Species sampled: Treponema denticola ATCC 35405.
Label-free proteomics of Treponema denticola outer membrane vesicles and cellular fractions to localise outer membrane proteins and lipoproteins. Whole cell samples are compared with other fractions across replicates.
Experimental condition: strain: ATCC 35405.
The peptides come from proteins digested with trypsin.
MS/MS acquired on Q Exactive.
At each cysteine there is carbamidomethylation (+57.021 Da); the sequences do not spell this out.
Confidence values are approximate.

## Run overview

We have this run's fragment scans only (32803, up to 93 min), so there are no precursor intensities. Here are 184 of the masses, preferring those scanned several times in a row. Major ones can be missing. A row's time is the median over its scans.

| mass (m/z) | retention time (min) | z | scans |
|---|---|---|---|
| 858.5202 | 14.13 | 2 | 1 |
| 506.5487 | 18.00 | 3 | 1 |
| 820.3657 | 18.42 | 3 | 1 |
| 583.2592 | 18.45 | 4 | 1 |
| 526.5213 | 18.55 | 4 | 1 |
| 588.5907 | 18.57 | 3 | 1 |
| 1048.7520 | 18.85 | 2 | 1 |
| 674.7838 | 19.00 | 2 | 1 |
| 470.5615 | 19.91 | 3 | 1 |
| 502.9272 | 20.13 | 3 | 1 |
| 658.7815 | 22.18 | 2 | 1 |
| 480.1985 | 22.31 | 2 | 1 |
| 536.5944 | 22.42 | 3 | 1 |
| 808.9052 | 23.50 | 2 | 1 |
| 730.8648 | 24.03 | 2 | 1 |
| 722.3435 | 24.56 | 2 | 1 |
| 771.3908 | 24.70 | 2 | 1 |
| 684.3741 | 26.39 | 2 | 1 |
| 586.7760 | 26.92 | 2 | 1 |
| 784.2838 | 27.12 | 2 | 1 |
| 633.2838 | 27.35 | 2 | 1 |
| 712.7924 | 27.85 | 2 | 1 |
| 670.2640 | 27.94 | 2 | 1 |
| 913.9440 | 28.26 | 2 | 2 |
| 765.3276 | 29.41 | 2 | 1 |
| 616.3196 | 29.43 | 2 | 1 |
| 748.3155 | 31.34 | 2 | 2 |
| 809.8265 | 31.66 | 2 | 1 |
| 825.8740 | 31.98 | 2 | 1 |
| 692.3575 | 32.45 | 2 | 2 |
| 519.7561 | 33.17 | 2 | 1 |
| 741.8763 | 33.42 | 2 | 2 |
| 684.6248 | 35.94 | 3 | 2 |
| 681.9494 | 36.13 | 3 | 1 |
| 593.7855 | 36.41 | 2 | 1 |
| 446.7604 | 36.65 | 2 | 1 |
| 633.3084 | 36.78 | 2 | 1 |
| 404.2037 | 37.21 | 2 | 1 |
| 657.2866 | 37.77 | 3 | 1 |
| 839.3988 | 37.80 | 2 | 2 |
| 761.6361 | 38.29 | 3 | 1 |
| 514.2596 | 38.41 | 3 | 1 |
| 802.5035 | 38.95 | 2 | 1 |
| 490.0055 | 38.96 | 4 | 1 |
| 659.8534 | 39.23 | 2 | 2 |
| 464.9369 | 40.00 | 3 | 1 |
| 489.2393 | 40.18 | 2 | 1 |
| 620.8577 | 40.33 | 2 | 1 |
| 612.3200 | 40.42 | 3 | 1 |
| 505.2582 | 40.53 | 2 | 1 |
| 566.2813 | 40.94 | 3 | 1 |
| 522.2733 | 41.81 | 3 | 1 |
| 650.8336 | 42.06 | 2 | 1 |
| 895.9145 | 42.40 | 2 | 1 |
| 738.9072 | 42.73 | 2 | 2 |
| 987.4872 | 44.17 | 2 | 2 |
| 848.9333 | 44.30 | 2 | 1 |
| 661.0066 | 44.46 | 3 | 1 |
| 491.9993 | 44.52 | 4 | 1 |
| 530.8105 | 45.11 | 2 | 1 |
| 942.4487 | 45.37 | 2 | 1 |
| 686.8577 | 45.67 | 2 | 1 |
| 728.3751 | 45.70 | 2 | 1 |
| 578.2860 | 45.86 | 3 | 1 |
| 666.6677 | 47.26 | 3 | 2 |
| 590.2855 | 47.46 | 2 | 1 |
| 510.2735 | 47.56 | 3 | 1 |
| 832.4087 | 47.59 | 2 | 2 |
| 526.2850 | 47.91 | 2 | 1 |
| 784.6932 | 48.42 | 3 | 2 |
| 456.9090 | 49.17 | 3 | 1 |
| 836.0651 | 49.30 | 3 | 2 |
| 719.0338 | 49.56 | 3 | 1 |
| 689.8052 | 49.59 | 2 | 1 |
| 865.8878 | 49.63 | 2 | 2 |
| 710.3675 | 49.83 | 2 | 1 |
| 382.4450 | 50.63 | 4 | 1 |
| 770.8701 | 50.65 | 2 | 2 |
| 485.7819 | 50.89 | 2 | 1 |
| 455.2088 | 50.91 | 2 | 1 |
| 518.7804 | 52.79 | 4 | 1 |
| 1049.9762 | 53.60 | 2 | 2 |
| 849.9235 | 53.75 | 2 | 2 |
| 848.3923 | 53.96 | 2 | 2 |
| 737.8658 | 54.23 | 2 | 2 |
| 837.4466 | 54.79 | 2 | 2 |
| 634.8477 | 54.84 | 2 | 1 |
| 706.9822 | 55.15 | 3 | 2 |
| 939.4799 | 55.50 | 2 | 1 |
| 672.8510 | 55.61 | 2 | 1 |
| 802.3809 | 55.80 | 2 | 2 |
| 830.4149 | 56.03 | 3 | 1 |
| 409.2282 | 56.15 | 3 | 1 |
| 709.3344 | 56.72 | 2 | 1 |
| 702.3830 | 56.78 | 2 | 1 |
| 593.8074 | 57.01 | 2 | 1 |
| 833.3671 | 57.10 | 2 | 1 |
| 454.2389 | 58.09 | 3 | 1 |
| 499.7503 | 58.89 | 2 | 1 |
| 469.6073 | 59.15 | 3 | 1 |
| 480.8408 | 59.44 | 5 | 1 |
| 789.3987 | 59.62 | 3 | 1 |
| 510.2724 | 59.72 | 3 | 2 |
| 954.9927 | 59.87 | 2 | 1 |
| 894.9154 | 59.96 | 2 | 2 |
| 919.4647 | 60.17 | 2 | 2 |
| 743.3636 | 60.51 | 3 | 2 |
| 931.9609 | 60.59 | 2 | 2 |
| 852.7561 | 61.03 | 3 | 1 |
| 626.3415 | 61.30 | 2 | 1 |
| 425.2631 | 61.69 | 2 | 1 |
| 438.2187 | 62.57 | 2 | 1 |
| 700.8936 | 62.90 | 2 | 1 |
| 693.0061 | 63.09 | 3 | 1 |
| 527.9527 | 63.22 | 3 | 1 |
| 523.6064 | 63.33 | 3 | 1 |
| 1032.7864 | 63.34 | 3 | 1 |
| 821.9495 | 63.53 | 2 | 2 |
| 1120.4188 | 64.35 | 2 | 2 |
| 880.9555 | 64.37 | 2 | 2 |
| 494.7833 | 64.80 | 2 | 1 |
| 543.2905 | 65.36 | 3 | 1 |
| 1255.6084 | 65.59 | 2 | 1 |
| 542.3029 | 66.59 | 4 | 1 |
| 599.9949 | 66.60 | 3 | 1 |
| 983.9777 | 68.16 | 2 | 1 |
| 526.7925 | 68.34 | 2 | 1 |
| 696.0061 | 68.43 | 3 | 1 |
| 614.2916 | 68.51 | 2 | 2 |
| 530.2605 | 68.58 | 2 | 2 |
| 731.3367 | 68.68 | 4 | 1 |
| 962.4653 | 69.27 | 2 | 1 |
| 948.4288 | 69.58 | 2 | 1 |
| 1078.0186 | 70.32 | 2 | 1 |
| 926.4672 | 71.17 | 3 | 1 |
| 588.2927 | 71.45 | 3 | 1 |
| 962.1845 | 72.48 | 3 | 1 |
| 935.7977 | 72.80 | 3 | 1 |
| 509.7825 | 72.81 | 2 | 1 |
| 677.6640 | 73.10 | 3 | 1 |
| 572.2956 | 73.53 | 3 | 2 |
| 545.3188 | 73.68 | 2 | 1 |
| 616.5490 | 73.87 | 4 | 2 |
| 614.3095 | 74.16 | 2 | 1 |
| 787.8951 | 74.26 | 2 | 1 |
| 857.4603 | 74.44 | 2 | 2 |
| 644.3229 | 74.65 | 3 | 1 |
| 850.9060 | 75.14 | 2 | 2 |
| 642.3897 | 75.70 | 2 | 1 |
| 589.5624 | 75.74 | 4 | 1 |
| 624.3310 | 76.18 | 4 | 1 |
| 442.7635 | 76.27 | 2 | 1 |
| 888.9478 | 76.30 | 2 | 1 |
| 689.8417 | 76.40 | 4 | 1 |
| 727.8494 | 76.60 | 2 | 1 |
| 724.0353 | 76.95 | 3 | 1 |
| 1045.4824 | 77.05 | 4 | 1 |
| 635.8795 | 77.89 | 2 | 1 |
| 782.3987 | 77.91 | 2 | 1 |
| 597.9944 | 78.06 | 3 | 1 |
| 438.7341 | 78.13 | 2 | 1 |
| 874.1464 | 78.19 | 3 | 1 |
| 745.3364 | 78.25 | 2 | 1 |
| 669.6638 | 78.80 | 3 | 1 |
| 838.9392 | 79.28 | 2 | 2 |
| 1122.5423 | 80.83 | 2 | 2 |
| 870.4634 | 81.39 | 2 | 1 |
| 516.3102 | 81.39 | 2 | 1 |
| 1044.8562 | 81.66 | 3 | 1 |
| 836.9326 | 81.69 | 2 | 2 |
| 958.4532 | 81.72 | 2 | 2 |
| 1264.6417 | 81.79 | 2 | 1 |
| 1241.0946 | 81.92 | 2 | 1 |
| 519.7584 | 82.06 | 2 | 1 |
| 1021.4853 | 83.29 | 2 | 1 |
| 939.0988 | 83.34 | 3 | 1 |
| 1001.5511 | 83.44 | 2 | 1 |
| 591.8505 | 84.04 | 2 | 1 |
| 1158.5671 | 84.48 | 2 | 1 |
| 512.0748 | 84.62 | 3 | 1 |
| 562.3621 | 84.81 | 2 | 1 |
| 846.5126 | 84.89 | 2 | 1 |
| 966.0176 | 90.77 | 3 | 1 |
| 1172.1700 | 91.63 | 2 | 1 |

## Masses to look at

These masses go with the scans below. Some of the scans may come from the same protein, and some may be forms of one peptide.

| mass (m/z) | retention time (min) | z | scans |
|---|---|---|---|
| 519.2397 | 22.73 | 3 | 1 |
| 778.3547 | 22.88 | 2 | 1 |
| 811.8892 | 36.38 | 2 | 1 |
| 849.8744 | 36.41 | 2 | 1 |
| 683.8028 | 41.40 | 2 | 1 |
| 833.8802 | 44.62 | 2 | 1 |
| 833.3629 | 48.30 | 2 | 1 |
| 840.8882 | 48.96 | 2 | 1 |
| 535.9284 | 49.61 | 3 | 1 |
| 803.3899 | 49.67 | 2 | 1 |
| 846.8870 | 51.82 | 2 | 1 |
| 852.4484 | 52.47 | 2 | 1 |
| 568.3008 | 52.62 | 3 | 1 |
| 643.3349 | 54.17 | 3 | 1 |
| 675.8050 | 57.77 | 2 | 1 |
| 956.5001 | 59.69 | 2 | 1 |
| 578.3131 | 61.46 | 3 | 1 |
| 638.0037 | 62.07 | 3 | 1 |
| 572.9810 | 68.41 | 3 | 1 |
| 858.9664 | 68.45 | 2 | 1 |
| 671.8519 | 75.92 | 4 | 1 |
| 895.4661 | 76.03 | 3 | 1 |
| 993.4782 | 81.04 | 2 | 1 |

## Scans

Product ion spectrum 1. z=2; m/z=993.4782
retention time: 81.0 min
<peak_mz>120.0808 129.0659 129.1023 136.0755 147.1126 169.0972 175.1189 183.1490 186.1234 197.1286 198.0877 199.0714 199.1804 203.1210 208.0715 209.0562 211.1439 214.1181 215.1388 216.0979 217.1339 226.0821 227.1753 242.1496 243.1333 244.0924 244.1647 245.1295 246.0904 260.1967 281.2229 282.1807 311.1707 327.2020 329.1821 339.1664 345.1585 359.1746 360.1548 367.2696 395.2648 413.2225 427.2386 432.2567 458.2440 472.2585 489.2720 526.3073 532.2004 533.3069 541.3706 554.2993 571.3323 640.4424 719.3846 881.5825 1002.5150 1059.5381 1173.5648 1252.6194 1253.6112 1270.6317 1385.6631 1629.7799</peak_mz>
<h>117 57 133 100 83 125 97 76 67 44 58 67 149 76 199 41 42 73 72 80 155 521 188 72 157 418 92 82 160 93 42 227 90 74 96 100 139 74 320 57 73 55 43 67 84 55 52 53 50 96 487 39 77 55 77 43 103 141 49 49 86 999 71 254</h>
Peaks accounted for:
- immonium F, 120.0808
- a1, 129.0659
- y1, 175.1189
- int. LP-CO, 183.1490
- int. LP, 211.1439
- a2, 216.0979
- int. PF-CO, 217.1339
- b2-H2O, 226.0821
- b2, 244.0924
- int. PF, 245.1295
- a3, 329.1821
- b3-H2O, 339.1664
- int. PFD, 360.1548
- y4, 432.2567
- y5, 533.3069
- y6, 719.3846
- y8, 1002.5150
- y9, 1059.5381
- y11-H2O, 1252.6194
- y11-NH3, 1253.6112
- y11, 1270.6317
- y12, 1385.6631
- y14, 1629.7799
Top candidate: [+42.0106]-NSLPFDPNGPWWTSGLR (0.85)

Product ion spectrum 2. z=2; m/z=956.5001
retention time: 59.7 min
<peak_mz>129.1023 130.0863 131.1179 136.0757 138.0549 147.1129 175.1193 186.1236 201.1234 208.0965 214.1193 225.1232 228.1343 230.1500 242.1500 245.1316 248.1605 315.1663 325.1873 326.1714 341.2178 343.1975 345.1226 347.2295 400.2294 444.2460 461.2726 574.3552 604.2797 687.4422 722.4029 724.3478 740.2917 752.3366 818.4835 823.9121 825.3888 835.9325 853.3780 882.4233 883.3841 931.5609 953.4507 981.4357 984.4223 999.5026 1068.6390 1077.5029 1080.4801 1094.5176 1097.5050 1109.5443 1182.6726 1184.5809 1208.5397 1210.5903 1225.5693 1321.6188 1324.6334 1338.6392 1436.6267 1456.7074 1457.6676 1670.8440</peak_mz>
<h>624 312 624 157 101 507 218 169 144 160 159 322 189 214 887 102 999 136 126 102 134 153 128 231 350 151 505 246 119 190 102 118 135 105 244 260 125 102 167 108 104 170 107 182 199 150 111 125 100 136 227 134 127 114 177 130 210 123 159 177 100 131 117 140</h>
Peaks accounted for:
- y1-H2O, 129.1023
- y1-NH3, 130.0863
- y1, 147.1129
- int. NV-CO, 186.1236
- int. VT, 201.1234
- int. NV, 214.1193
- b2-NH3, 225.1232
- int. IN, 228.1343
- y2-H2O, 230.1500
- b2, 242.1500
- int. LM, 245.1316
- y2, 248.1605
- int. NVT, 315.1663
- b3-H2O, 325.1873
- b3-NH3, 326.1714
- int. LIN, 341.2178
- b3, 343.1975
- y3, 347.2295
- y4-NH3, 444.2460
- y4, 461.2726
- y5, 574.3552
- b11-H2O 2+, 604.2797
- y6, 687.4422
- y7, 818.4835
- b15-H2O 2+, 823.9121
- y15 2+, 835.9325
- y8, 931.5609
- b9, 981.4357
- y9, 1068.6390
- b10-NH3, 1077.5029
- b10, 1094.5176
- y10, 1182.6726
- b11-NH3, 1208.5397
- b11, 1225.5693
- b12-NH3, 1321.6188
- b12, 1338.6392
- y15, 1670.8440
Top candidate: LQTNGTDNHLMLINVTK (0.99)

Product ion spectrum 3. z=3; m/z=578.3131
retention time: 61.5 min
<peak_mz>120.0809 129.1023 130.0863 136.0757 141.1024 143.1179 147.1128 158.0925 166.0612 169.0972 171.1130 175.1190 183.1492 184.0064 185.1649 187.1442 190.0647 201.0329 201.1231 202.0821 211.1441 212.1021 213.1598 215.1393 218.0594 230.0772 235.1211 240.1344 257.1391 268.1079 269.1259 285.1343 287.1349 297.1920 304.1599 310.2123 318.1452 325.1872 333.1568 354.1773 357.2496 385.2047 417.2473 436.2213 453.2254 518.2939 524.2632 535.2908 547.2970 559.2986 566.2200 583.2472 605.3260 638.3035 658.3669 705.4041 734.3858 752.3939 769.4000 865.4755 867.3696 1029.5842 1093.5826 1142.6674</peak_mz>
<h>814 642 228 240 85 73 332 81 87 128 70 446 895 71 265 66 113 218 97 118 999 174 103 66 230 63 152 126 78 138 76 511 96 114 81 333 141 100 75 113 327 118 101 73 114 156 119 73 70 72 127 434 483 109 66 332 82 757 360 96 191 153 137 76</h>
Peaks accounted for:
- y1-H2O, 129.1023
- y1-NH3, 130.0863
- y1, 147.1128
- a2, 190.0647
- y2-NH3, 201.1231
- b2, 218.0594
- y7 2+, 385.2047
- y4, 436.2213
- y5, 535.2908
- y11 2+, 547.2970
- y7-CH4SO, 705.4041
- y7, 769.4000
- y11-CH4SO, 1029.5842
- y11, 1093.5826
- y12-CH4SO, 1142.6674
Top candidate: GCPLVIGGPLPHVM[+15.9949]AAK (0.90)
Probably co-isolated: FHPAANNDIFSTIER (3+, m/z 577.95): y1 175.1190, b2 285.1343, y2 304.1599, y3 417.2473, b4 453.2254, y4 518.2939, b5 524.2632, y5 605.3260, b6 638.3035, y6 752.3939, y7 865.4755, b8 867.3696

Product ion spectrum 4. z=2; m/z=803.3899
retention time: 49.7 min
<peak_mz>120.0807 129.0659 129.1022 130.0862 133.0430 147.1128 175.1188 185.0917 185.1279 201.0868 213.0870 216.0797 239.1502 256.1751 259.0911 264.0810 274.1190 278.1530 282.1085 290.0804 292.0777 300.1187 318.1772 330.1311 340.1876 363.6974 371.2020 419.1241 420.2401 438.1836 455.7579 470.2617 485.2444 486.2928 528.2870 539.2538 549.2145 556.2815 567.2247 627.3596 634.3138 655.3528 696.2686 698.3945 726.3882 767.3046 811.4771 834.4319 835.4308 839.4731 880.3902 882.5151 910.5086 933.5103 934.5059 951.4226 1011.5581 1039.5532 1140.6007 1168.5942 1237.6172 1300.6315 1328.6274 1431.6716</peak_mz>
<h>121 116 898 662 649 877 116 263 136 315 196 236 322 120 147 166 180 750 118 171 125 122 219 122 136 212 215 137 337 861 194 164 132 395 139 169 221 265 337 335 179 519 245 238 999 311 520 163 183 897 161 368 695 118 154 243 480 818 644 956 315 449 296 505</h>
Peaks accounted for:
- y1-H2O, 129.1022
- y1-NH3, 130.0862
- immonium C(cam), 133.0430
- y1, 147.1128
- int. AL, 185.1279
- int. AE, 201.0868
- b2-NH3, 239.1502
- b2, 256.1751
- int. EE, 259.0911
- int. CM-CO, 264.0810
- y2, 278.1530
- int. EC, 290.0804
- int. CM, 292.0777
- int. AEE, 330.1311
- b7 2+, 363.6974
- b3, 371.2020
- int. EEC, 419.1241
- b8 2+, 420.2401
- y3, 438.1836
- b9 2+, 455.7579
- b4, 485.2444
- a5, 528.2870
- b5-NH3, 539.2538
- y4-H2O, 549.2145
- b5, 556.2815
- y4, 567.2247
- a6, 627.3596
- b6, 655.3528
- y5, 696.2686
- a7, 698.3945
- b7, 726.3882
- y6, 767.3046
- a8, 811.4771
- b8, 839.4731
- y7, 880.3902
- a9, 882.5151
- b9, 910.5086
- y8, 951.4226
- a10, 1011.5581
- b10, 1039.5532
- a11, 1140.6007
- b11, 1168.5942
- a12, 1300.6315
- b12, 1328.6274
Top candidate: VRDNAVALAEECMK (0.99)

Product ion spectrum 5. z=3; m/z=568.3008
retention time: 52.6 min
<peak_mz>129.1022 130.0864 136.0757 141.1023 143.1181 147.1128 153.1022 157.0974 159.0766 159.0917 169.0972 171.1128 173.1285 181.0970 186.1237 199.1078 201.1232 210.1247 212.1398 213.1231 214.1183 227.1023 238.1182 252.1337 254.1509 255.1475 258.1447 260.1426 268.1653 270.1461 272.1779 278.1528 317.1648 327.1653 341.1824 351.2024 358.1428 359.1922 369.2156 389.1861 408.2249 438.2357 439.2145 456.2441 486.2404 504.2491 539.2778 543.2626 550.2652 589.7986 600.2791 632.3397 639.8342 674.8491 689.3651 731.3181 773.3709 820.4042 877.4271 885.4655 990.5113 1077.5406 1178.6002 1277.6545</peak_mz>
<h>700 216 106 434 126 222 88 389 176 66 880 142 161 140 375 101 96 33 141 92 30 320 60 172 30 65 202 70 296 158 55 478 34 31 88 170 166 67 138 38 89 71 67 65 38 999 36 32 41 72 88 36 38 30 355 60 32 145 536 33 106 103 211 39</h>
Peaks accounted for:
- a2, 129.1022
- y1-NH3, 130.0864
- int. PA-CO, 141.1023
- int. AV-CO, 143.1181
- y1, 147.1128
- b2, 157.0974
- int. GT, 159.0766
- int. PA, 169.0972
- int. AV, 171.1128
- int. VT-CO, 173.1285
- int. TP-H2O, 181.0970
- int. GK, 186.1237
- int. TP, 199.1078
- int. VT, 201.1232
- int. PE, 227.1023
- int. TPA-H2O, 252.1337
- b3, 258.1447
- y2-H2O, 260.1426
- int. PAV, 268.1653
- int. TPA, 270.1461
- y2, 278.1528
- int. MGK, 317.1648
- int. GTPA, 327.1653
- int. PEM, 358.1428
- int. AVTS, 359.1922
- int. TPAV, 369.2156
- y3-H2O, 389.1861
- b5-H2O, 408.2249
- y8 2+, 439.2145
- int. PAVTS, 456.2441
- y4-H2O, 486.2404
- y4, 504.2491
- y10 2+, 539.2778
- y11 2+, 589.7986
- y5, 632.3397
- y13 2+, 674.8491
- y6, 689.3651
- y7, 820.4042
- y8, 877.4271
- y9, 990.5113
- y10, 1077.5406
- y11, 1178.6002
- y12, 1277.6545
Top candidate: VGTPAVTSLGMGKPEMK (0.99)

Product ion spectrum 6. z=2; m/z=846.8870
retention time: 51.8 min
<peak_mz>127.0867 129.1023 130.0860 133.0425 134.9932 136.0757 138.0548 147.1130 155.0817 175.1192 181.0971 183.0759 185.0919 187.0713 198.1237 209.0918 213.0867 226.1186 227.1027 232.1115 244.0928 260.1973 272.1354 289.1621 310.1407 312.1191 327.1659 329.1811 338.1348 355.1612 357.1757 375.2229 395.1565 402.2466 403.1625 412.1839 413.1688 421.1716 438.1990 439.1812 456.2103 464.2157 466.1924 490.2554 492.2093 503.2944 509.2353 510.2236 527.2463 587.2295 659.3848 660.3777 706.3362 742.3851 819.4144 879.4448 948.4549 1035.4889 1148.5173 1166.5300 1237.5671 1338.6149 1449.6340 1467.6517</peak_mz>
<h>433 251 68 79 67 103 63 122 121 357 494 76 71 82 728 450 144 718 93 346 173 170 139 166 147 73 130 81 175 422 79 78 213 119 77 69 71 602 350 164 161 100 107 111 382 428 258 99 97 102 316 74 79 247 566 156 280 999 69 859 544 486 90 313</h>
Peaks accounted for:
- a1, 127.0867
- immonium C(cam), 133.0425
- b1, 155.0817
- y1, 175.1192
- a2, 198.1237
- b2-NH3, 209.0918
- b2, 226.1186
- y2-NH3, 272.1354
- y2, 289.1621
- a3, 327.1659
- int. TLN, 329.1811
- b3-NH3, 338.1348
- b3, 355.1612
- y3, 402.2466
- b4-H2O, 438.1990
- b4-NH3, 439.1812
- b4, 456.2103
- y4, 503.2944
- b5-H2O, 509.2353
- b5-NH3, 510.2236
- b5, 527.2463
- y6, 659.3848
- y7, 819.4144
- y8, 948.4549
- y9, 1035.4889
- y10-H2O, 1148.5173
- y10, 1166.5300
- y11, 1237.5671
- y12, 1338.6149
- y13-H2O, 1449.6340
- y13, 1467.6517
Top candidate: [+26.0157]-QAETAMSECGVTLNR (0.85)

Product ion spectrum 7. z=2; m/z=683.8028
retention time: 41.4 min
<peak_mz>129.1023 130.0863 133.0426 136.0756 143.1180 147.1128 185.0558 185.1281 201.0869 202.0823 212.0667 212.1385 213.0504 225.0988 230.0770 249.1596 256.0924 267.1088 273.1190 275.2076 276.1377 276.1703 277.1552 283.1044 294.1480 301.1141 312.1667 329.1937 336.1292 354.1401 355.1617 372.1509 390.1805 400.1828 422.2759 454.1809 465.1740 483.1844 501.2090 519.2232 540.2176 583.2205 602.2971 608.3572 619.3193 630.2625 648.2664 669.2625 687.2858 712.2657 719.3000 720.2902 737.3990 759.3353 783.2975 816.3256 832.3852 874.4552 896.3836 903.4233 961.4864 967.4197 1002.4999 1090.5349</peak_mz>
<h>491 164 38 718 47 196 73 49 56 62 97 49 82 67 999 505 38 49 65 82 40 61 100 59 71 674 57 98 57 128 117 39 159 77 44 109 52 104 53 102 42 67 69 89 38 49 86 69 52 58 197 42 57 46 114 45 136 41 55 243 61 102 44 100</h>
Peaks accounted for:
- y1-H2O, 129.1023
- y1-NH3, 130.0863
- immonium C(cam), 133.0426
- y1, 147.1128
- a2, 202.0823
- b2-H2O, 212.0667
- b2-NH3, 213.0504
- b2, 230.0770
- a3, 273.1190
- y2-H2O, 276.1377
- b3-H2O, 283.1044
- y2, 294.1480
- b3, 301.1141
- y3-CH4SO, 390.1805
- b4, 400.1828
- y3, 454.1809
- y4-CH4SO, 519.2232
- y4, 583.2205
- y5-CH4SO, 648.2664
- y5, 712.2657
- y6-CH4SO, 719.3000
- y6, 783.2975
- y7-CH4SO, 832.3852
- y7, 896.3836
- y8-CH4SO, 903.4233
- y8, 967.4197
Top candidate: DNAVALAEECM[+15.9949]K (0.99)
Probably co-isolated: YLESHEWFKK (2+, m/z 683.84): y2 275.2076, b2 277.1552, y3 422.2759, y4 608.3572, y5 737.3990, b6 759.3353, y6 874.4552, y7 961.4864, y8 1090.5349

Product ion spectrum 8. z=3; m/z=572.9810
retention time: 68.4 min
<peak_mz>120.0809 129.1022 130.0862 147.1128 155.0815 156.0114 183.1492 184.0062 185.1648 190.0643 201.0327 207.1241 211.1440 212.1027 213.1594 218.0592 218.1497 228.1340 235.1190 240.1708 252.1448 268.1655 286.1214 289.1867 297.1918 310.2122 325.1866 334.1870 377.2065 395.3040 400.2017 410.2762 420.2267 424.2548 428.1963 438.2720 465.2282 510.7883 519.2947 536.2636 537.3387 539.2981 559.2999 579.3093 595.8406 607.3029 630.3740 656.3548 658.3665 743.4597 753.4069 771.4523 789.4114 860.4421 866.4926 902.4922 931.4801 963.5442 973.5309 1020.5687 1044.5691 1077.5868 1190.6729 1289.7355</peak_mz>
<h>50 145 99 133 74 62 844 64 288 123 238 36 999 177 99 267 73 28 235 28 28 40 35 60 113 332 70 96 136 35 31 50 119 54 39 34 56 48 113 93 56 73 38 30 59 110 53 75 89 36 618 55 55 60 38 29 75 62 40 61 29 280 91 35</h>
Compared with scan 3, this peptide measures about 16.00 Da lighter. The peaks in common include scan 3's b2 and y1. Shifted by that mass, divided by the ion's charge: scan 3's y4 to 420.2267, y5 to 519.2947, y7 to 753.4069, y7 2+ to 377.2065, y11 to 1077.5868.
Peaks accounted for:
- y1-H2O, 129.1022
- y1-NH3, 130.0862
- y1, 147.1128
- a2, 190.0643
- int. GGP, 212.1027
- b2, 218.0592
- y2, 218.1497
- int. IGG, 228.1340
- int. GPL, 268.1655
- y3, 289.1867
- int. PLV, 310.2122
- int. IGGP, 325.1866
- int. PHV, 334.1870
- y7 2+, 377.2065
- a4, 400.2017
- y4, 420.2267
- b4, 428.1963
- int. PHVM, 465.2282
- y10 2+, 510.7883
- y5, 519.2947
- int. PHVMA, 536.2636
- int. PLVIGG, 537.3387
- y11 2+, 539.2981
- y12 2+, 595.8406
- int. PHVMAA, 607.3029
- y6, 656.3548
- y7, 753.4069
- y8, 866.4926
- y9, 963.5442
- y10, 1020.5687
- y11, 1077.5868
- y12, 1190.6729
- y13, 1289.7355
Top candidate: GCPLVIGGPLPHVMAAK (0.99)

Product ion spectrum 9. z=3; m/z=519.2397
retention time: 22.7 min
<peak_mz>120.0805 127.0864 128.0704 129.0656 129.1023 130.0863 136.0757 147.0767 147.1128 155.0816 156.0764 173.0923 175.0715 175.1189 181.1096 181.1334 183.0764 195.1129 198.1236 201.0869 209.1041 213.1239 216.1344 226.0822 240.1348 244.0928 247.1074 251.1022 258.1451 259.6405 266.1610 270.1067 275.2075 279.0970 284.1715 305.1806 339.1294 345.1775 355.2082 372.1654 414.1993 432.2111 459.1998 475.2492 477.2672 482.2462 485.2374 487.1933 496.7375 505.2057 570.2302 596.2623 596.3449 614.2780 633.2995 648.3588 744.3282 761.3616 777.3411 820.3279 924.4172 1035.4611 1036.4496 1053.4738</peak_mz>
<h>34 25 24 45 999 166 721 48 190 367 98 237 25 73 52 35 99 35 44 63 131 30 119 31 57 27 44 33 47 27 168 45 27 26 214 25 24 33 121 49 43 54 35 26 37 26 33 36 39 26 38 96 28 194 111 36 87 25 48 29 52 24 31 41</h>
Peaks accounted for:
- y1-H2O, 129.1023
- y1-NH3, 130.0863
- immonium Y, 136.0757
- int. SS-CO, 147.0767
- y1, 147.1128
- a2, 173.0923
- int. SS, 175.0715
- int. AH-CO, 181.1096
- b2-H2O, 183.0764
- int. SK-H2O, 198.1236
- b2, 201.0869
- int. AH, 209.1041
- int. SK, 216.1344
- int. KE-H2O, 240.1348
- int. QD, 244.0928
- int. DY-CO, 251.1022
- int. KE, 258.1451
- y4 2+, 259.6405
- y2-H2O, 266.1610
- b3-H2O, 270.1067
- int. DY, 279.0970
- y2, 284.1715
- int. SKE, 345.1775
- y3, 355.2082
- int. YAH, 372.1654
- int. SSKE, 432.2111
- b5-H2O, 485.2374
- int. DYAH, 487.1933
- b6-H2O, 614.2780
- y5, 633.2995
- y6-NH3, 744.3282
- y6, 761.3616
- b7-H2O, 777.3411
- y7, 924.4172
- y8-H2O, 1035.4611
- y8-NH3, 1036.4496
- y8, 1053.4738
Top candidate: EASSKEYQDYAHK (0.99)

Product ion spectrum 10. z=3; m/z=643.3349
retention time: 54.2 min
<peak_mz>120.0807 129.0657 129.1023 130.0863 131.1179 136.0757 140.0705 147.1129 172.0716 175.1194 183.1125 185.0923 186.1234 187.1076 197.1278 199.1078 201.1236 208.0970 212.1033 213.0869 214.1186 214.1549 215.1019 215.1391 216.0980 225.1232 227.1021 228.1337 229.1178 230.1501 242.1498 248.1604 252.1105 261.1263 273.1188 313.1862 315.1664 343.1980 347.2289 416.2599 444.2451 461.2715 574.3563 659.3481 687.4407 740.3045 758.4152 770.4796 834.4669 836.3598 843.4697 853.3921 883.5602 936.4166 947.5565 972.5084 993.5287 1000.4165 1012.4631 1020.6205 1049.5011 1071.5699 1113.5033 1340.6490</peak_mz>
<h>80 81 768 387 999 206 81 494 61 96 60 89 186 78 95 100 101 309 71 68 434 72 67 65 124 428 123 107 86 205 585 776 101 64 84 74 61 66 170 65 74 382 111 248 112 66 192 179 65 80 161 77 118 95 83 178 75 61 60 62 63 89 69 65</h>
Against scan 2, the neutral mass is about 16.00 Da heavier. Recurring here: that scan's b2, b3, y1, y2, y3, y4, y5 and y6. Shifted by that mass: scan 2's y8 to 947.5565.
Peaks accounted for:
- y1-H2O, 129.1023
- y1-NH3, 130.0863
- y1, 147.1129
- a2, 214.1549
- b2-NH3, 225.1232
- y2-H2O, 230.1501
- b2, 242.1498
- y2, 248.1604
- int. TNG, 273.1188
- int. NVT, 315.1664
- b3, 343.1980
- y3, 347.2289
- y4-NH3, 444.2451
- y4, 461.2715
- y5, 574.3563
- y6, 687.4407
- y7-CH4SO, 770.4796
- y8-CH4SO, 883.5602
- y8, 947.5565
- y9-CH4SO, 1020.6205
Top candidate: LQTNGTDNHLM[+15.9949]LINVTK (0.99)

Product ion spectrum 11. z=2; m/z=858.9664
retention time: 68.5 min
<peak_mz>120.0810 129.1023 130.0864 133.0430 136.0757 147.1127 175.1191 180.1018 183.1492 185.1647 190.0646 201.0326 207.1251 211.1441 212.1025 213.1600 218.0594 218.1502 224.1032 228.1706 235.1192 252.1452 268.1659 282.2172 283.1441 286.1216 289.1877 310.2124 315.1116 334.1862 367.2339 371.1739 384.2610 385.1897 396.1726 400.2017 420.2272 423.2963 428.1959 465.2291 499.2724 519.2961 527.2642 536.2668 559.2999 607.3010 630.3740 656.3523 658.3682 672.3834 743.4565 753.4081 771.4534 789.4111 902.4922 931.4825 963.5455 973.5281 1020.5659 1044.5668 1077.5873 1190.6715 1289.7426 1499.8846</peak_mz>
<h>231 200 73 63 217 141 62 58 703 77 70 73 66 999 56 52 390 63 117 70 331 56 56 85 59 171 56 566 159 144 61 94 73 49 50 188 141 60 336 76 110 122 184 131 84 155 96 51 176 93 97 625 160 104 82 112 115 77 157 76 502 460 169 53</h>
Same neutral mass as scan 8, in a different charge state and at about the same time. Shared peaks include scan 8's y5, y6, y7, y9, y10, y11, y12 and y13.
Peaks accounted for:
- y1-H2O, 129.1023
- y1-NH3, 130.0864
- immonium C(cam), 133.0430
- y1, 147.1127
- a2, 190.0646
- int. GGP, 212.1025
- b2, 218.0594
- y2, 218.1502
- int. GPL, 268.1659
- y3, 289.1877
- int. PLV, 310.2124
- b3, 315.1116
- int. PHV, 334.1862
- int. CPL, 371.1739
- a4, 400.2017
- y4, 420.2272
- int. PLVI, 423.2963
- b4, 428.1959
- int. PHVM, 465.2291
- a5, 499.2724
- y5, 519.2961
- b5, 527.2642
- int. PHVMA, 536.2668
- int. PHVMAA, 607.3010
- y6, 656.3523
- y7, 753.4081
- y9, 963.5455
- y10, 1020.5659
- y11, 1077.5873
- y12, 1190.6715
- y13, 1289.7426
- y15, 1499.8846
Top candidate: GCPLVIGGPLPHVMAAK (0.99)

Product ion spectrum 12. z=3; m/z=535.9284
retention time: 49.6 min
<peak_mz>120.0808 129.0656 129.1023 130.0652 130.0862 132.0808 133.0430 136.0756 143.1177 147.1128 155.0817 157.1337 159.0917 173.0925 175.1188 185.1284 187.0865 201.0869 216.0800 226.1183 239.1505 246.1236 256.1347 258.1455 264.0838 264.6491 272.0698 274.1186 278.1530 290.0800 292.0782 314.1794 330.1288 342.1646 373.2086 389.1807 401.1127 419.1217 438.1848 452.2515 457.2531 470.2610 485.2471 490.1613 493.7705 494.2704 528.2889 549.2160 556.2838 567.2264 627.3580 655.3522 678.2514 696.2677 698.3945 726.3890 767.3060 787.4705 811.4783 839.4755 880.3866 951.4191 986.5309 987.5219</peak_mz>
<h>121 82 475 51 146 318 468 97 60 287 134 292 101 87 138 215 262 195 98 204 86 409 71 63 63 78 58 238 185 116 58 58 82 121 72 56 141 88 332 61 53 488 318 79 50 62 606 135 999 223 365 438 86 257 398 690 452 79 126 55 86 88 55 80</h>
Same neutral mass as scan 4, at another charge and at about the same time. Recurring here: scan 4's y1, y2, y3, y4, y5, y6, y7 and y8.
Peaks accounted for:
- b2-NH3 2+, 120.0808
- y1-H2O, 129.1023
- y1-NH3, 130.0862
- immonium C(cam), 133.0430
- y1, 147.1128
- b2-NH3, 239.1505
- y2, 278.1530
- int. AEE, 330.1288
- int. EEC-H2O, 401.1127
- int. EEC, 419.1217
- y3, 438.1848
- a4, 457.2531
- b4, 485.2471
- int. AEEC, 490.1613
- a5, 528.2889
- y4-H2O, 549.2160
- b5, 556.2838
- y4, 567.2264
- a6, 627.3580
- b6, 655.3522
- y5, 696.2677
- a7, 698.3945
- b7, 726.3890
- y6, 767.3060
- a8, 811.4783
- b8, 839.4755
- y7, 880.3866
- y8, 951.4191
Top candidate: VRDNAVALAEECMK (0.99)

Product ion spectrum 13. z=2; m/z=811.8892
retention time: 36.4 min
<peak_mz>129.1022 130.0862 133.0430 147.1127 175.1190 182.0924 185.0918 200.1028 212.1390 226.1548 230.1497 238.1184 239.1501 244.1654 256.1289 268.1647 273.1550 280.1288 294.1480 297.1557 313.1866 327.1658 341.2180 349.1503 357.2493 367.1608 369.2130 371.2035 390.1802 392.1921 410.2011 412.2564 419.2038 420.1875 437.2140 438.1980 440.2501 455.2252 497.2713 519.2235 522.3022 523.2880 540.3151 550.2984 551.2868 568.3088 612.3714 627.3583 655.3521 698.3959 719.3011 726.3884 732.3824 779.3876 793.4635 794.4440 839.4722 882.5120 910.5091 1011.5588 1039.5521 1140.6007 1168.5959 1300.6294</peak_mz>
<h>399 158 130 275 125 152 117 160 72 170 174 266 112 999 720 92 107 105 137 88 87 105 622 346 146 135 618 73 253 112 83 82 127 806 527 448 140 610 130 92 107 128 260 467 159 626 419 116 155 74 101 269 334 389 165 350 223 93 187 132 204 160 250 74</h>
Peaks accounted for:
- y1-H2O, 129.1022
- y1-NH3, 130.0862
- immonium C(cam), 133.0430
- y1, 147.1127
- y2-CH4SO, 230.1497
- b2-NH3, 239.1501
- y2, 294.1480
- b3, 371.2035
- y3-CH4SO, 390.1802
- y4-CH4SO, 519.2235
- a6, 627.3583
- b6, 655.3521
- a7, 698.3959
- y6-CH4SO, 719.3011
- b7, 726.3884
- precursor-CH4SO 2+, 779.3876
- b8, 839.4722
- a9, 882.5120
- b9, 910.5091
- a10, 1011.5588
- b10, 1039.5521
- a11, 1140.6007
- b11, 1168.5959
Top candidate: VRDNAVALAEECM[+15.9949]K selected as M+1 (0.90)

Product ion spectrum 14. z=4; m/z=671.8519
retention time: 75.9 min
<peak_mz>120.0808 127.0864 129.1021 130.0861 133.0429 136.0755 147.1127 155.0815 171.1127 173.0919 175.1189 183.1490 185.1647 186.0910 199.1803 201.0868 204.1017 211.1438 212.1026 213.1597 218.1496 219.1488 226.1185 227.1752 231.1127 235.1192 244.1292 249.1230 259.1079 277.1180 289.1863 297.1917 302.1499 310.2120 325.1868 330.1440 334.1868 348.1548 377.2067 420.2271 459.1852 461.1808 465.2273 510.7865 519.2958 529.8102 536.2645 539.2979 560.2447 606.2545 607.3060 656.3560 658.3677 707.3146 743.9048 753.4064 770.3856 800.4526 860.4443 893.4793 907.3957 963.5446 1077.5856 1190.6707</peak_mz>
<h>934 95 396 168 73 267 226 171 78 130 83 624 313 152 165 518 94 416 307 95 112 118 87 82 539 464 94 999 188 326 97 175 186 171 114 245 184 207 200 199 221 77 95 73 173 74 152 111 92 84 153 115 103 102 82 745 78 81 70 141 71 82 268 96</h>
Peaks accounted for:
- immonium F, 120.0808
- int. GP-CO, 127.0864
- y1-H2O, 129.1021
- y1-NH3, 130.0861
- immonium C(cam), 133.0429
- y1, 147.1127
- int. GP, 155.0815
- int. IG, 171.1127
- int. AE-CO, 173.0919
- int. PL-CO, 183.1490
- int. LV-CO, 185.1647
- int. AE, 201.0868
- int. PL, 211.1438
- int. GGP, 212.1026
- int. LV, 213.1597
- y2, 218.1496
- int. PH, 235.1192
- int. DK, 244.1292
- a2, 249.1230
- b2-H2O, 259.1079
- b2, 277.1180
- y3, 289.1863
- int. PLV, 310.2120
- int. IGGP, 325.1868
- b3-H2O, 330.1440
- int. PHV, 334.1868
- b3, 348.1548
- y7 2+, 377.2067
- y4, 420.2271
- b4-H2O, 459.1852
- int. DKGC, 461.1808
- int. PHVM, 465.2273
- y10 2+, 510.7865
- y5, 519.2958
- int. PHVMA, 536.2645
- y11 2+, 539.2979
- b5-H2O, 606.2545
- int. PHVMAA, 607.3060
- y6, 656.3560
- y7, 753.4064
- y9, 963.5446
- y11, 1077.5856
- y12, 1190.6707
Top candidate: EFAEFVDKGCPLVIGGPLPHVMAAK selected as M+2 (0.99)

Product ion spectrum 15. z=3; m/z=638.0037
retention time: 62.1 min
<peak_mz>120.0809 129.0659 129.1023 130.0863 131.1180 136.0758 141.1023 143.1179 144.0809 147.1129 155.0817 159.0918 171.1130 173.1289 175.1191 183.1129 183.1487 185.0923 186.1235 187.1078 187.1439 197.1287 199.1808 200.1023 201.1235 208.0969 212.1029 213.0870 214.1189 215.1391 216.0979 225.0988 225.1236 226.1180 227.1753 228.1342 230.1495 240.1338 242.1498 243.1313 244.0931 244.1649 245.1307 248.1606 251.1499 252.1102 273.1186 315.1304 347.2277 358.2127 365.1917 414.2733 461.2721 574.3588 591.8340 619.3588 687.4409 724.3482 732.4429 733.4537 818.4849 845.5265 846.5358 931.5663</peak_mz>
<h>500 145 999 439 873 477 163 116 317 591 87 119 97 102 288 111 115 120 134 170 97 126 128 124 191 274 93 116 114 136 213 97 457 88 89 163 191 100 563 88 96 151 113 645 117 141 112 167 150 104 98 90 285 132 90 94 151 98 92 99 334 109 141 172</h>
The same neutral mass as scan 2, in a different charge state, but 2 min later. The peaks in common include scan 2's y1, y2, y3, y4, y5, y6, y7 and y8.
Peaks accounted for:
- y1-H2O, 129.1023
- y1-NH3, 130.0863
- y1, 147.1129
- b2-NH3, 225.1236
- y2-H2O, 230.1495
- b2, 242.1498
- y2, 248.1606
- int. TNG, 273.1186
- y3, 347.2277
- int. NHL, 365.1917
- y4, 461.2721
- y5, 574.3588
- y10 2+, 591.8340
- y6, 687.4409
- y7, 818.4849
- y8, 931.5663
Top candidate: LQTNGTDNHLMLINVTK (0.99)

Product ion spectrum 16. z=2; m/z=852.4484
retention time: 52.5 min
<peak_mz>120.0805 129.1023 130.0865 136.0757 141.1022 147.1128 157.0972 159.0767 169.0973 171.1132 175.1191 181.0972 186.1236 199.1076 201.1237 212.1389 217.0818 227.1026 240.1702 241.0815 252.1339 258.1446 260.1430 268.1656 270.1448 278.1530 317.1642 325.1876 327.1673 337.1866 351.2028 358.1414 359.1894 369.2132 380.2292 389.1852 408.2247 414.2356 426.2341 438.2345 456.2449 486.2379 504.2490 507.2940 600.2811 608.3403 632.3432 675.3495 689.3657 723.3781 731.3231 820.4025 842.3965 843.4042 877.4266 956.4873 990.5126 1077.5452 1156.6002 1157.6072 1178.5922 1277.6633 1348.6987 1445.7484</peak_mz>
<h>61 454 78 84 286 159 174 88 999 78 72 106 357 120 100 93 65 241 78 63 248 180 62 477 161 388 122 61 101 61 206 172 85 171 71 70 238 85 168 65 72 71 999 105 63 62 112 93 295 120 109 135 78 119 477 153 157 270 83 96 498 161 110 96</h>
Peaks accounted for:
- a2, 129.1023
- y1-NH3, 130.0865
- int. PA-CO, 141.1022
- y1, 147.1128
- b2, 157.0972
- int. GT, 159.0767
- int. PA, 169.0973
- int. AV, 171.1132
- int. TP-H2O, 181.0972
- int. GK, 186.1236
- int. TP, 199.1076
- int. VT, 201.1237
- int. PE, 227.1026
- int. TPA-H2O, 252.1339
- b3, 258.1446
- y2-H2O, 260.1430
- int. PAV, 268.1656
- int. TPA, 270.1448
- y2, 278.1530
- int. MGK, 317.1642
- int. GTPA, 327.1673
- b4-H2O, 337.1866
- int. PEM, 358.1414
- int. TPAV, 369.2132
- y3-H2O, 389.1852
- b5-H2O, 408.2247
- b5, 426.2341
- int. PAVTS, 456.2449
- y4-H2O, 486.2379
- y4, 504.2490
- b6-H2O, 507.2940
- b7-H2O, 608.3403
- y5, 632.3432
- y6, 689.3657
- y14 2+, 723.3781
- y7, 820.4025
- y8, 877.4266
- y9, 990.5126
- y10, 1077.5452
- y11, 1178.5922
- y12, 1277.6633
- y13, 1348.6987
- y14, 1445.7484
Top candidate: VGTPAVTSLGMGKPEMK selected as M+1 (0.99)

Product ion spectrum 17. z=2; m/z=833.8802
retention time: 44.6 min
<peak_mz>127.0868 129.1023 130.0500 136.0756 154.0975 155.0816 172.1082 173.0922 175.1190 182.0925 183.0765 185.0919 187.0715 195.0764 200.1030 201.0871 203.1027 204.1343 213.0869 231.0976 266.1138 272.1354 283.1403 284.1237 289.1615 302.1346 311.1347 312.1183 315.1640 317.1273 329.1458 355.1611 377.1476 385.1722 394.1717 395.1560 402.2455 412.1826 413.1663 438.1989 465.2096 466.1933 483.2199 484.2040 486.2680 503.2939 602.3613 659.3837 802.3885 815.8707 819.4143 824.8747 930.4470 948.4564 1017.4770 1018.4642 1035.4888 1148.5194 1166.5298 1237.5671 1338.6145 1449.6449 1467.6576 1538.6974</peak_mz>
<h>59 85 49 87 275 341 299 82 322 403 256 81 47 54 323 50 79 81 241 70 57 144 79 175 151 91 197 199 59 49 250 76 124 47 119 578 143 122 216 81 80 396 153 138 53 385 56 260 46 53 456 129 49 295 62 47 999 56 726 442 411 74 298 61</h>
Compared with scan 6, this peptide measures about 26.01 Da lighter. Shared peaks include that scan's y6, y7, y8, y9, y10, y11, y12 and y13. Shifted by that mass: that scan's b2 to 200.1030, b3 to 329.1458.
Peaks accounted for:
- int. TA-H2O, 155.0816
- a2, 172.1082
- int. TA, 173.0922
- y1, 175.1190
- b2-H2O, 182.0925
- b2-NH3, 183.0765
- b2, 200.1030
- int. AE, 201.0871
- int. ET-CO, 203.1027
- int. ET-H2O, 213.0869
- int. ET, 231.0976
- y2-NH3, 272.1354
- int. AET-H2O, 284.1237
- y2, 289.1615
- int. AET, 302.1346
- b3-H2O, 311.1347
- b3-NH3, 312.1183
- int. CGV, 317.1273
- b3, 329.1458
- y3, 402.2455
- b4-H2O, 412.1826
- b4-NH3, 413.1663
- b5-H2O, 483.2199
- b5-NH3, 484.2040
- y4-NH3, 486.2680
- y4, 503.2939
- y5, 602.3613
- y6, 659.3837
- y7-NH3, 802.3885
- y7, 819.4143
- precursor-H2O 2+, 824.8747
- y8-H2O, 930.4470
- y8, 948.4564
- y9-H2O, 1017.4770
- y9-NH3, 1018.4642
- y9, 1035.4888
- y10-H2O, 1148.5194
- y10, 1166.5298
- y11, 1237.5671
- y12, 1338.6145
- y13-H2O, 1449.6449
- y13, 1467.6576
- y14, 1538.6974
Top candidate: QAETAMSECGVTLNR (0.99)

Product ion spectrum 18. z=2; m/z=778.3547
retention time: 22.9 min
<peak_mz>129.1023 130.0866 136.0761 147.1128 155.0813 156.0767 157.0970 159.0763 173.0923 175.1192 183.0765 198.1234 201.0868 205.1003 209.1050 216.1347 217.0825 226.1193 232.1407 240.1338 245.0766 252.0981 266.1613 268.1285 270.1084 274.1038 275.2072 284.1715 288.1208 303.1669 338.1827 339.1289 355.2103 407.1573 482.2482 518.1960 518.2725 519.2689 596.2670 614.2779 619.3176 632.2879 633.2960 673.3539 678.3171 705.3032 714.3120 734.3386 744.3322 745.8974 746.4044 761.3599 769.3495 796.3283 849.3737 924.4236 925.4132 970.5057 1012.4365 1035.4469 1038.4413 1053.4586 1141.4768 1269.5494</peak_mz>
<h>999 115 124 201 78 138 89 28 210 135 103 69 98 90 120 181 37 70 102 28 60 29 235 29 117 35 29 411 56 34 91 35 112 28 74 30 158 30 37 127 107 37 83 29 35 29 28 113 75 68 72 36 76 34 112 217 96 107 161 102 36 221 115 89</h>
The same neutral mass as scan 9, at another charge and at about the same time. Recurring here: that scan's b2, y1, y2, y3, y5, y6, y7 and y8.
Peaks accounted for:
- y1-H2O, 129.1023
- y1-NH3, 130.0866
- immonium Y, 136.0761
- y1, 147.1128
- int. AS, 159.0763
- a2, 173.0923
- b2-H2O, 183.0765
- int. SK-H2O, 198.1234
- b2, 201.0868
- int. AH, 209.1050
- int. SK, 216.1347
- y2-H2O, 266.1613
- b3-H2O, 270.1084
- y2, 284.1715
- b3, 288.1208
- int. SSK, 303.1669
- y3-NH3, 338.1827
- y3, 355.2103
- int. YQD, 407.1573
- y4, 518.2725
- b6-H2O, 614.2779
- b6, 632.2879
- y5, 633.2960
- y11 2+, 678.3171
- b12 2+, 705.3032
- y6-NH3, 744.3322
- y6, 761.3599
- precursor-H2O 2+, 769.3495
- y7, 924.4236
- y8-H2O, 1035.4469
- b9, 1038.4413
- y8, 1053.4586
Top candidate: EASSKEYQDYAHK (0.99)

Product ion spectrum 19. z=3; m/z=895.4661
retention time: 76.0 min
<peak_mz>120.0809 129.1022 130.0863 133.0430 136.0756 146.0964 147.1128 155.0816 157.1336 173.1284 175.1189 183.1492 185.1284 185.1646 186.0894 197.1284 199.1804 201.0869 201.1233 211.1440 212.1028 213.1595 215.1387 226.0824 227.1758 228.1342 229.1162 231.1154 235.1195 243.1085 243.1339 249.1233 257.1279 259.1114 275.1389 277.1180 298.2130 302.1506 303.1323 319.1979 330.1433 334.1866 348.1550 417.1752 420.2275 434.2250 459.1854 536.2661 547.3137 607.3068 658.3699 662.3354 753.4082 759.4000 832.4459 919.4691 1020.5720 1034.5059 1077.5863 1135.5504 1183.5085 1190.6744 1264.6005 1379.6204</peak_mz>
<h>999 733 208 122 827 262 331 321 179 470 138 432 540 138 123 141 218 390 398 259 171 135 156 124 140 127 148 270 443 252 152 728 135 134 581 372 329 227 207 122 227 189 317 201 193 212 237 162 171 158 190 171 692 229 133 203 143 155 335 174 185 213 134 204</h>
Peaks accounted for:
- immonium F, 120.0809
- y1-H2O, 129.1022
- y1-NH3, 130.0863
- immonium C(cam), 133.0430
- y1, 147.1128
- y2-NH3, 201.1233
- int. GGP, 212.1028
- int. IGG, 228.1342
- a2, 249.1233
- b2, 277.1180
- int. VMA, 302.1506
- b3-H2O, 330.1433
- int. PHV, 334.1866
- b3, 348.1550
- y4, 420.2275
- b4-H2O, 459.1854
- int. PHVMA, 536.2661
- y7, 753.4082
- y10, 1020.5720
- y11, 1077.5863
- b10, 1183.5085
- y12, 1190.6744
Top candidate: EFAEFVDKGCPLVIGGPLPHVMAAK selected as M+2 (0.90)

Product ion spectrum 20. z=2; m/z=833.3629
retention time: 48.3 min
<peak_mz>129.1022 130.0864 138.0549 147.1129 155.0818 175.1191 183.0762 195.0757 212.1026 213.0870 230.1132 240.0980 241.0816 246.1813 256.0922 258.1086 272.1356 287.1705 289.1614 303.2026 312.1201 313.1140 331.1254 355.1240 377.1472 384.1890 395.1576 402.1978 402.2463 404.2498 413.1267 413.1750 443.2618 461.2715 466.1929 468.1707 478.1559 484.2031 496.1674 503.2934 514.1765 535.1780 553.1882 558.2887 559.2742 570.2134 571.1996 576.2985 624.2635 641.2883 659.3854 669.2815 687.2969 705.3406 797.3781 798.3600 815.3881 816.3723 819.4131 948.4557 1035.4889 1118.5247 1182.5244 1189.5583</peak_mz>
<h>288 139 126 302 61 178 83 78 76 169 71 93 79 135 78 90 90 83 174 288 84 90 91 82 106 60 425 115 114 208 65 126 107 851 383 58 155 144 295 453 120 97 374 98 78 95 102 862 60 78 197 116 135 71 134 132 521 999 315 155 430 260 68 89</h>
Against scan 17, the neutral mass is about 1.03 Da lighter. Recurring here: scan 17's y1, y2, y3, y4, y6, y7, y8 and y9.
Peaks accounted for:
- a2, 155.0818
- y1, 175.1191
- b2, 183.0762
- y2-NH3, 272.1356
- y2, 289.1614
- b3, 312.1201
- b4-H2O, 395.1576
- y3, 402.2463
- b5-H2O, 466.1929
- b5, 484.2031
- y4, 503.2934
- y6, 659.3854
- y7, 819.4131
- y8, 948.4557
- y9, 1035.4889
- y10-CH4SO, 1118.5247
- y10, 1182.5244
- y11-CH4SO, 1189.5583
Top candidate: [-17.0265]-QAETAM[+15.9949]SECGVTLNR (0.99)

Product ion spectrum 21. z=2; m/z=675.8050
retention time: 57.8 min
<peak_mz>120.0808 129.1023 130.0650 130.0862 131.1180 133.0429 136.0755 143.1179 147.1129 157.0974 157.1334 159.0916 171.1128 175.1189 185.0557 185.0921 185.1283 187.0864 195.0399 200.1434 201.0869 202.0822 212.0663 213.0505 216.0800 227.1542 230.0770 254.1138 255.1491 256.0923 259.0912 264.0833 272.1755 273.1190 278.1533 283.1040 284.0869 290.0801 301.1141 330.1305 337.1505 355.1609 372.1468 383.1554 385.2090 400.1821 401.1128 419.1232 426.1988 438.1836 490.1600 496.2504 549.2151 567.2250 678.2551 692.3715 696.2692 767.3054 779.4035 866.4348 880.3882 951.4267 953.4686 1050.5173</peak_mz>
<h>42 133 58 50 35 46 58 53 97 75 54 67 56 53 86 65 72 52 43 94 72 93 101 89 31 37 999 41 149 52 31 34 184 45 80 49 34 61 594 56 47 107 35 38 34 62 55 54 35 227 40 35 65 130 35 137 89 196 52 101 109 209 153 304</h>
Relative to scan 7, the neutral mass is about 16.00 Da lighter. Recurring here: scan 7's b2, b3, b4 and y1. Moved by the same mass: that scan's y2 to 278.1533, y3 to 438.1836, y4 to 567.2250, y5 to 696.2692, y6 to 767.3054.
Peaks accounted for:
- y1-H2O, 129.1023
- y1-NH3, 130.0862
- immonium C(cam), 133.0429
- int. AV-CO, 143.1179
- y1, 147.1129
- int. AL-CO, 157.1334
- int. AV, 171.1128
- int. AL, 185.1283
- int. AE, 201.0869
- a2, 202.0822
- b2-H2O, 212.0663
- b2-NH3, 213.0505
- b2, 230.0770
- int. EE, 259.0912
- a3, 273.1190
- y2, 278.1533
- b3-H2O, 283.1040
- b3-NH3, 284.0869
- int. EC, 290.0801
- b3, 301.1141
- int. AEE, 330.1305
- b4-NH3, 383.1554
- int. ALAE, 385.2090
- b4, 400.1821
- int. EEC-H2O, 401.1128
- int. EEC, 419.1232
- y3, 438.1836
- int. AEEC, 490.1600
- y4-H2O, 549.2151
- y4, 567.2250
- y5-H2O, 678.2551
- y5, 696.2692
- y6, 767.3054
- y7, 880.3882
- y8, 951.4267
Top candidate: DNAVALAEECMK (0.99)

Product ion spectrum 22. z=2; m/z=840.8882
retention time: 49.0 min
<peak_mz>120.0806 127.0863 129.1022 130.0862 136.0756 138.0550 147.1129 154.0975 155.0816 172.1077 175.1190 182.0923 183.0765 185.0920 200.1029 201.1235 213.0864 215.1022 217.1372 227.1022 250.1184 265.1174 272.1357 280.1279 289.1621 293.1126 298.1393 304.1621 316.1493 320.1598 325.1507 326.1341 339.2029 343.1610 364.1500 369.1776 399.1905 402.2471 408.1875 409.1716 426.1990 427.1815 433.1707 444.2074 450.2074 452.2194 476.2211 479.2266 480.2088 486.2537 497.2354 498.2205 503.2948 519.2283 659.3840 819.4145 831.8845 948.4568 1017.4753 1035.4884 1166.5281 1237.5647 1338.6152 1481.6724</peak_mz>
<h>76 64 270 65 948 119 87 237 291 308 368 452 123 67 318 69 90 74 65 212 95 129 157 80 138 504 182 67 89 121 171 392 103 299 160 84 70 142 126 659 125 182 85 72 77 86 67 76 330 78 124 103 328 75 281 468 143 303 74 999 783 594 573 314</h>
Against scan 17, this peptide measures about 14.02 Da heavier. Shared peaks include scan 17's y4, y6, y7, y8, y9, y10, y11 and y12. Moved by the same mass: that scan's b3 to 343.1610, y13 to 1481.6724.
Peaks accounted for:
- a2, 172.1077
- y1, 175.1190
- b2-H2O, 182.0923
- b2-NH3, 183.0765
- b2, 200.1029
- int. VT, 201.1235
- int. AE[+14.0157], 215.1022
- y2-NH3, 272.1357
- y2, 289.1621
- int. AE[+14.0157]T-H2O, 298.1393
- int. AE[+14.0157]T, 316.1493
- b3-H2O, 325.1507
- b3-NH3, 326.1341
- b3, 343.1610
- y3, 402.2471
- b4-H2O, 426.1990
- b4-NH3, 427.1815
- b4, 444.2074
- b5-H2O, 497.2354
- b5-NH3, 498.2205
- y4, 503.2948
- y6, 659.3840
- y7, 819.4145
- precursor-H2O 2+, 831.8845
- y8, 948.4568
- y9-H2O, 1017.4753
- y9, 1035.4884
- y10, 1166.5281
- y11, 1237.5647
- y12, 1338.6152
- y13, 1481.6724
Top candidate: QAE[+14.0157]TAMSECGVTLNR (0.90)

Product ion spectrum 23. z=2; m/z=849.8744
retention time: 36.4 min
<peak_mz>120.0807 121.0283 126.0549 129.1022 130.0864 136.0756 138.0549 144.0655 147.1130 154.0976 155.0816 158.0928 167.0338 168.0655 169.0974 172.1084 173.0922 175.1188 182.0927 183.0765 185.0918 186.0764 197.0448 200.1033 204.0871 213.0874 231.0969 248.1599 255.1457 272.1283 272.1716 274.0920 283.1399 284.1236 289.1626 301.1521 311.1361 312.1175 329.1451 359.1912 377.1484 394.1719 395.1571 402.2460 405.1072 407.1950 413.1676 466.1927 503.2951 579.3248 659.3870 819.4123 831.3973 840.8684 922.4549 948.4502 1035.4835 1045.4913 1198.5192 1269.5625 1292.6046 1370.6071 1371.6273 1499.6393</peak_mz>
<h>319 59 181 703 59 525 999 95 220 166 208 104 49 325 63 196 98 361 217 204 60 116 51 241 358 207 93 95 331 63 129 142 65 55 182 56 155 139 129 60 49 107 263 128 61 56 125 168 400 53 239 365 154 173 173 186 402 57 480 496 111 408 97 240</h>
Relative to scan 17, the neutral mass is about 31.99 Da heavier. The peaks in common include scan 17's y1, y2, y3, y4, y6, y7, y8 and y9. Shifted by that mass: that scan's y10 to 1198.5192, y11 to 1269.5625, y12 to 1370.6071, y13 to 1499.6393.
Peaks accounted for:
- int. TA-H2O, 155.0816
- y1-NH3, 158.0928
- a2, 172.1084
- int. TA, 173.0922
- y1, 175.1188
- b2-H2O, 182.0927
- b2-NH3, 183.0765
- b2, 200.1033
- int. ET-H2O, 213.0874
- int. ET, 231.0969
- y2, 289.1626
- a3, 301.1521
- b3-H2O, 311.1361
- b3-NH3, 312.1175
- b3, 329.1451
- y3, 402.2460
- b4-NH3, 413.1676
- y4, 503.2951
- y6, 659.3870
- y7, 819.4123
- precursor-H2O 2+, 840.8684
- y8, 948.4502
- y9, 1035.4835
- y10, 1198.5192
- y11, 1269.5625
- y12, 1370.6071
- y13, 1499.6393
Top candidate: QAETAM[+31.9898]SECGVTLNR (0.90)

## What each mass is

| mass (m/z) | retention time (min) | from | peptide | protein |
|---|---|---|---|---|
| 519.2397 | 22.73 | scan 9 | EASSKEYQDYAHK | glyA |
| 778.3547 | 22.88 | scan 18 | EASSKEYQDYAHK | glyA |
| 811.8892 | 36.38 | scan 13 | VRDNAVALAEECM[+15.9949]K selected as M+1 | glyA |
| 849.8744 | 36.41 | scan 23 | QAETAM[+31.9898]SECGVTLNR | glyA |
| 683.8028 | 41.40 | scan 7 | DNAVALAEECM[+15.9949]K | glyA |
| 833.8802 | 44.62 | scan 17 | QAETAMSECGVTLNR | glyA |
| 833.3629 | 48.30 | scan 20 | [-17.0265]-QAETAM[+15.9949]SECGVTLNR | glyA |
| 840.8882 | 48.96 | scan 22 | QAE[+14.0157]TAMSECGVTLNR | glyA |
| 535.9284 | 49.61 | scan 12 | VRDNAVALAEECMK | glyA |
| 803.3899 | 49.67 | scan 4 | VRDNAVALAEECMK | glyA |
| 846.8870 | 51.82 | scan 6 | [+26.0157]-QAETAMSECGVTLNR | glyA |
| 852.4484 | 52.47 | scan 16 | VGTPAVTSLGMGKPEMK selected as M+1 | glyA |
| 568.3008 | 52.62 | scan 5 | VGTPAVTSLGMGKPEMK | glyA |
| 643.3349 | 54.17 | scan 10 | LQTNGTDNHLM[+15.9949]LINVTK | glyA |
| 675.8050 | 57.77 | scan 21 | DNAVALAEECMK | glyA |
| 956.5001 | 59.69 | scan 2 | LQTNGTDNHLMLINVTK | glyA |
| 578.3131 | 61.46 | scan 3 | GCPLVIGGPLPHVM[+15.9949]AAK | glyA |
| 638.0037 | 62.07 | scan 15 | LQTNGTDNHLMLINVTK | glyA |
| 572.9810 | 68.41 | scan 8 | GCPLVIGGPLPHVMAAK | glyA |
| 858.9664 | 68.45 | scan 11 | GCPLVIGGPLPHVMAAK | glyA |
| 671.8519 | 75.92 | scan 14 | EFAEFVDKGCPLVIGGPLPHVMAAK selected as M+2 | glyA |
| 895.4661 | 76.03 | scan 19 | EFAEFVDKGCPLVIGGPLPHVMAAK selected as M+2 | glyA |
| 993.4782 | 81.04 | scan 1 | [+42.0106]-NSLPFDPNGPWWTSGLR | glyA |

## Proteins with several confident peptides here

- Scans 1, 2, 3, 4, 5, 6, 7, 8, 9, 10, 11, 12, 13, 14, 15, 16, 17, 18, 19, 20, 21, 22 and 23: 9 peptides of Serine hydroxymethyltransferase (glyA, Q73JA7). These scans cover residues 309-333, 339-365, 370-386 and 393-441 of its 506 residues.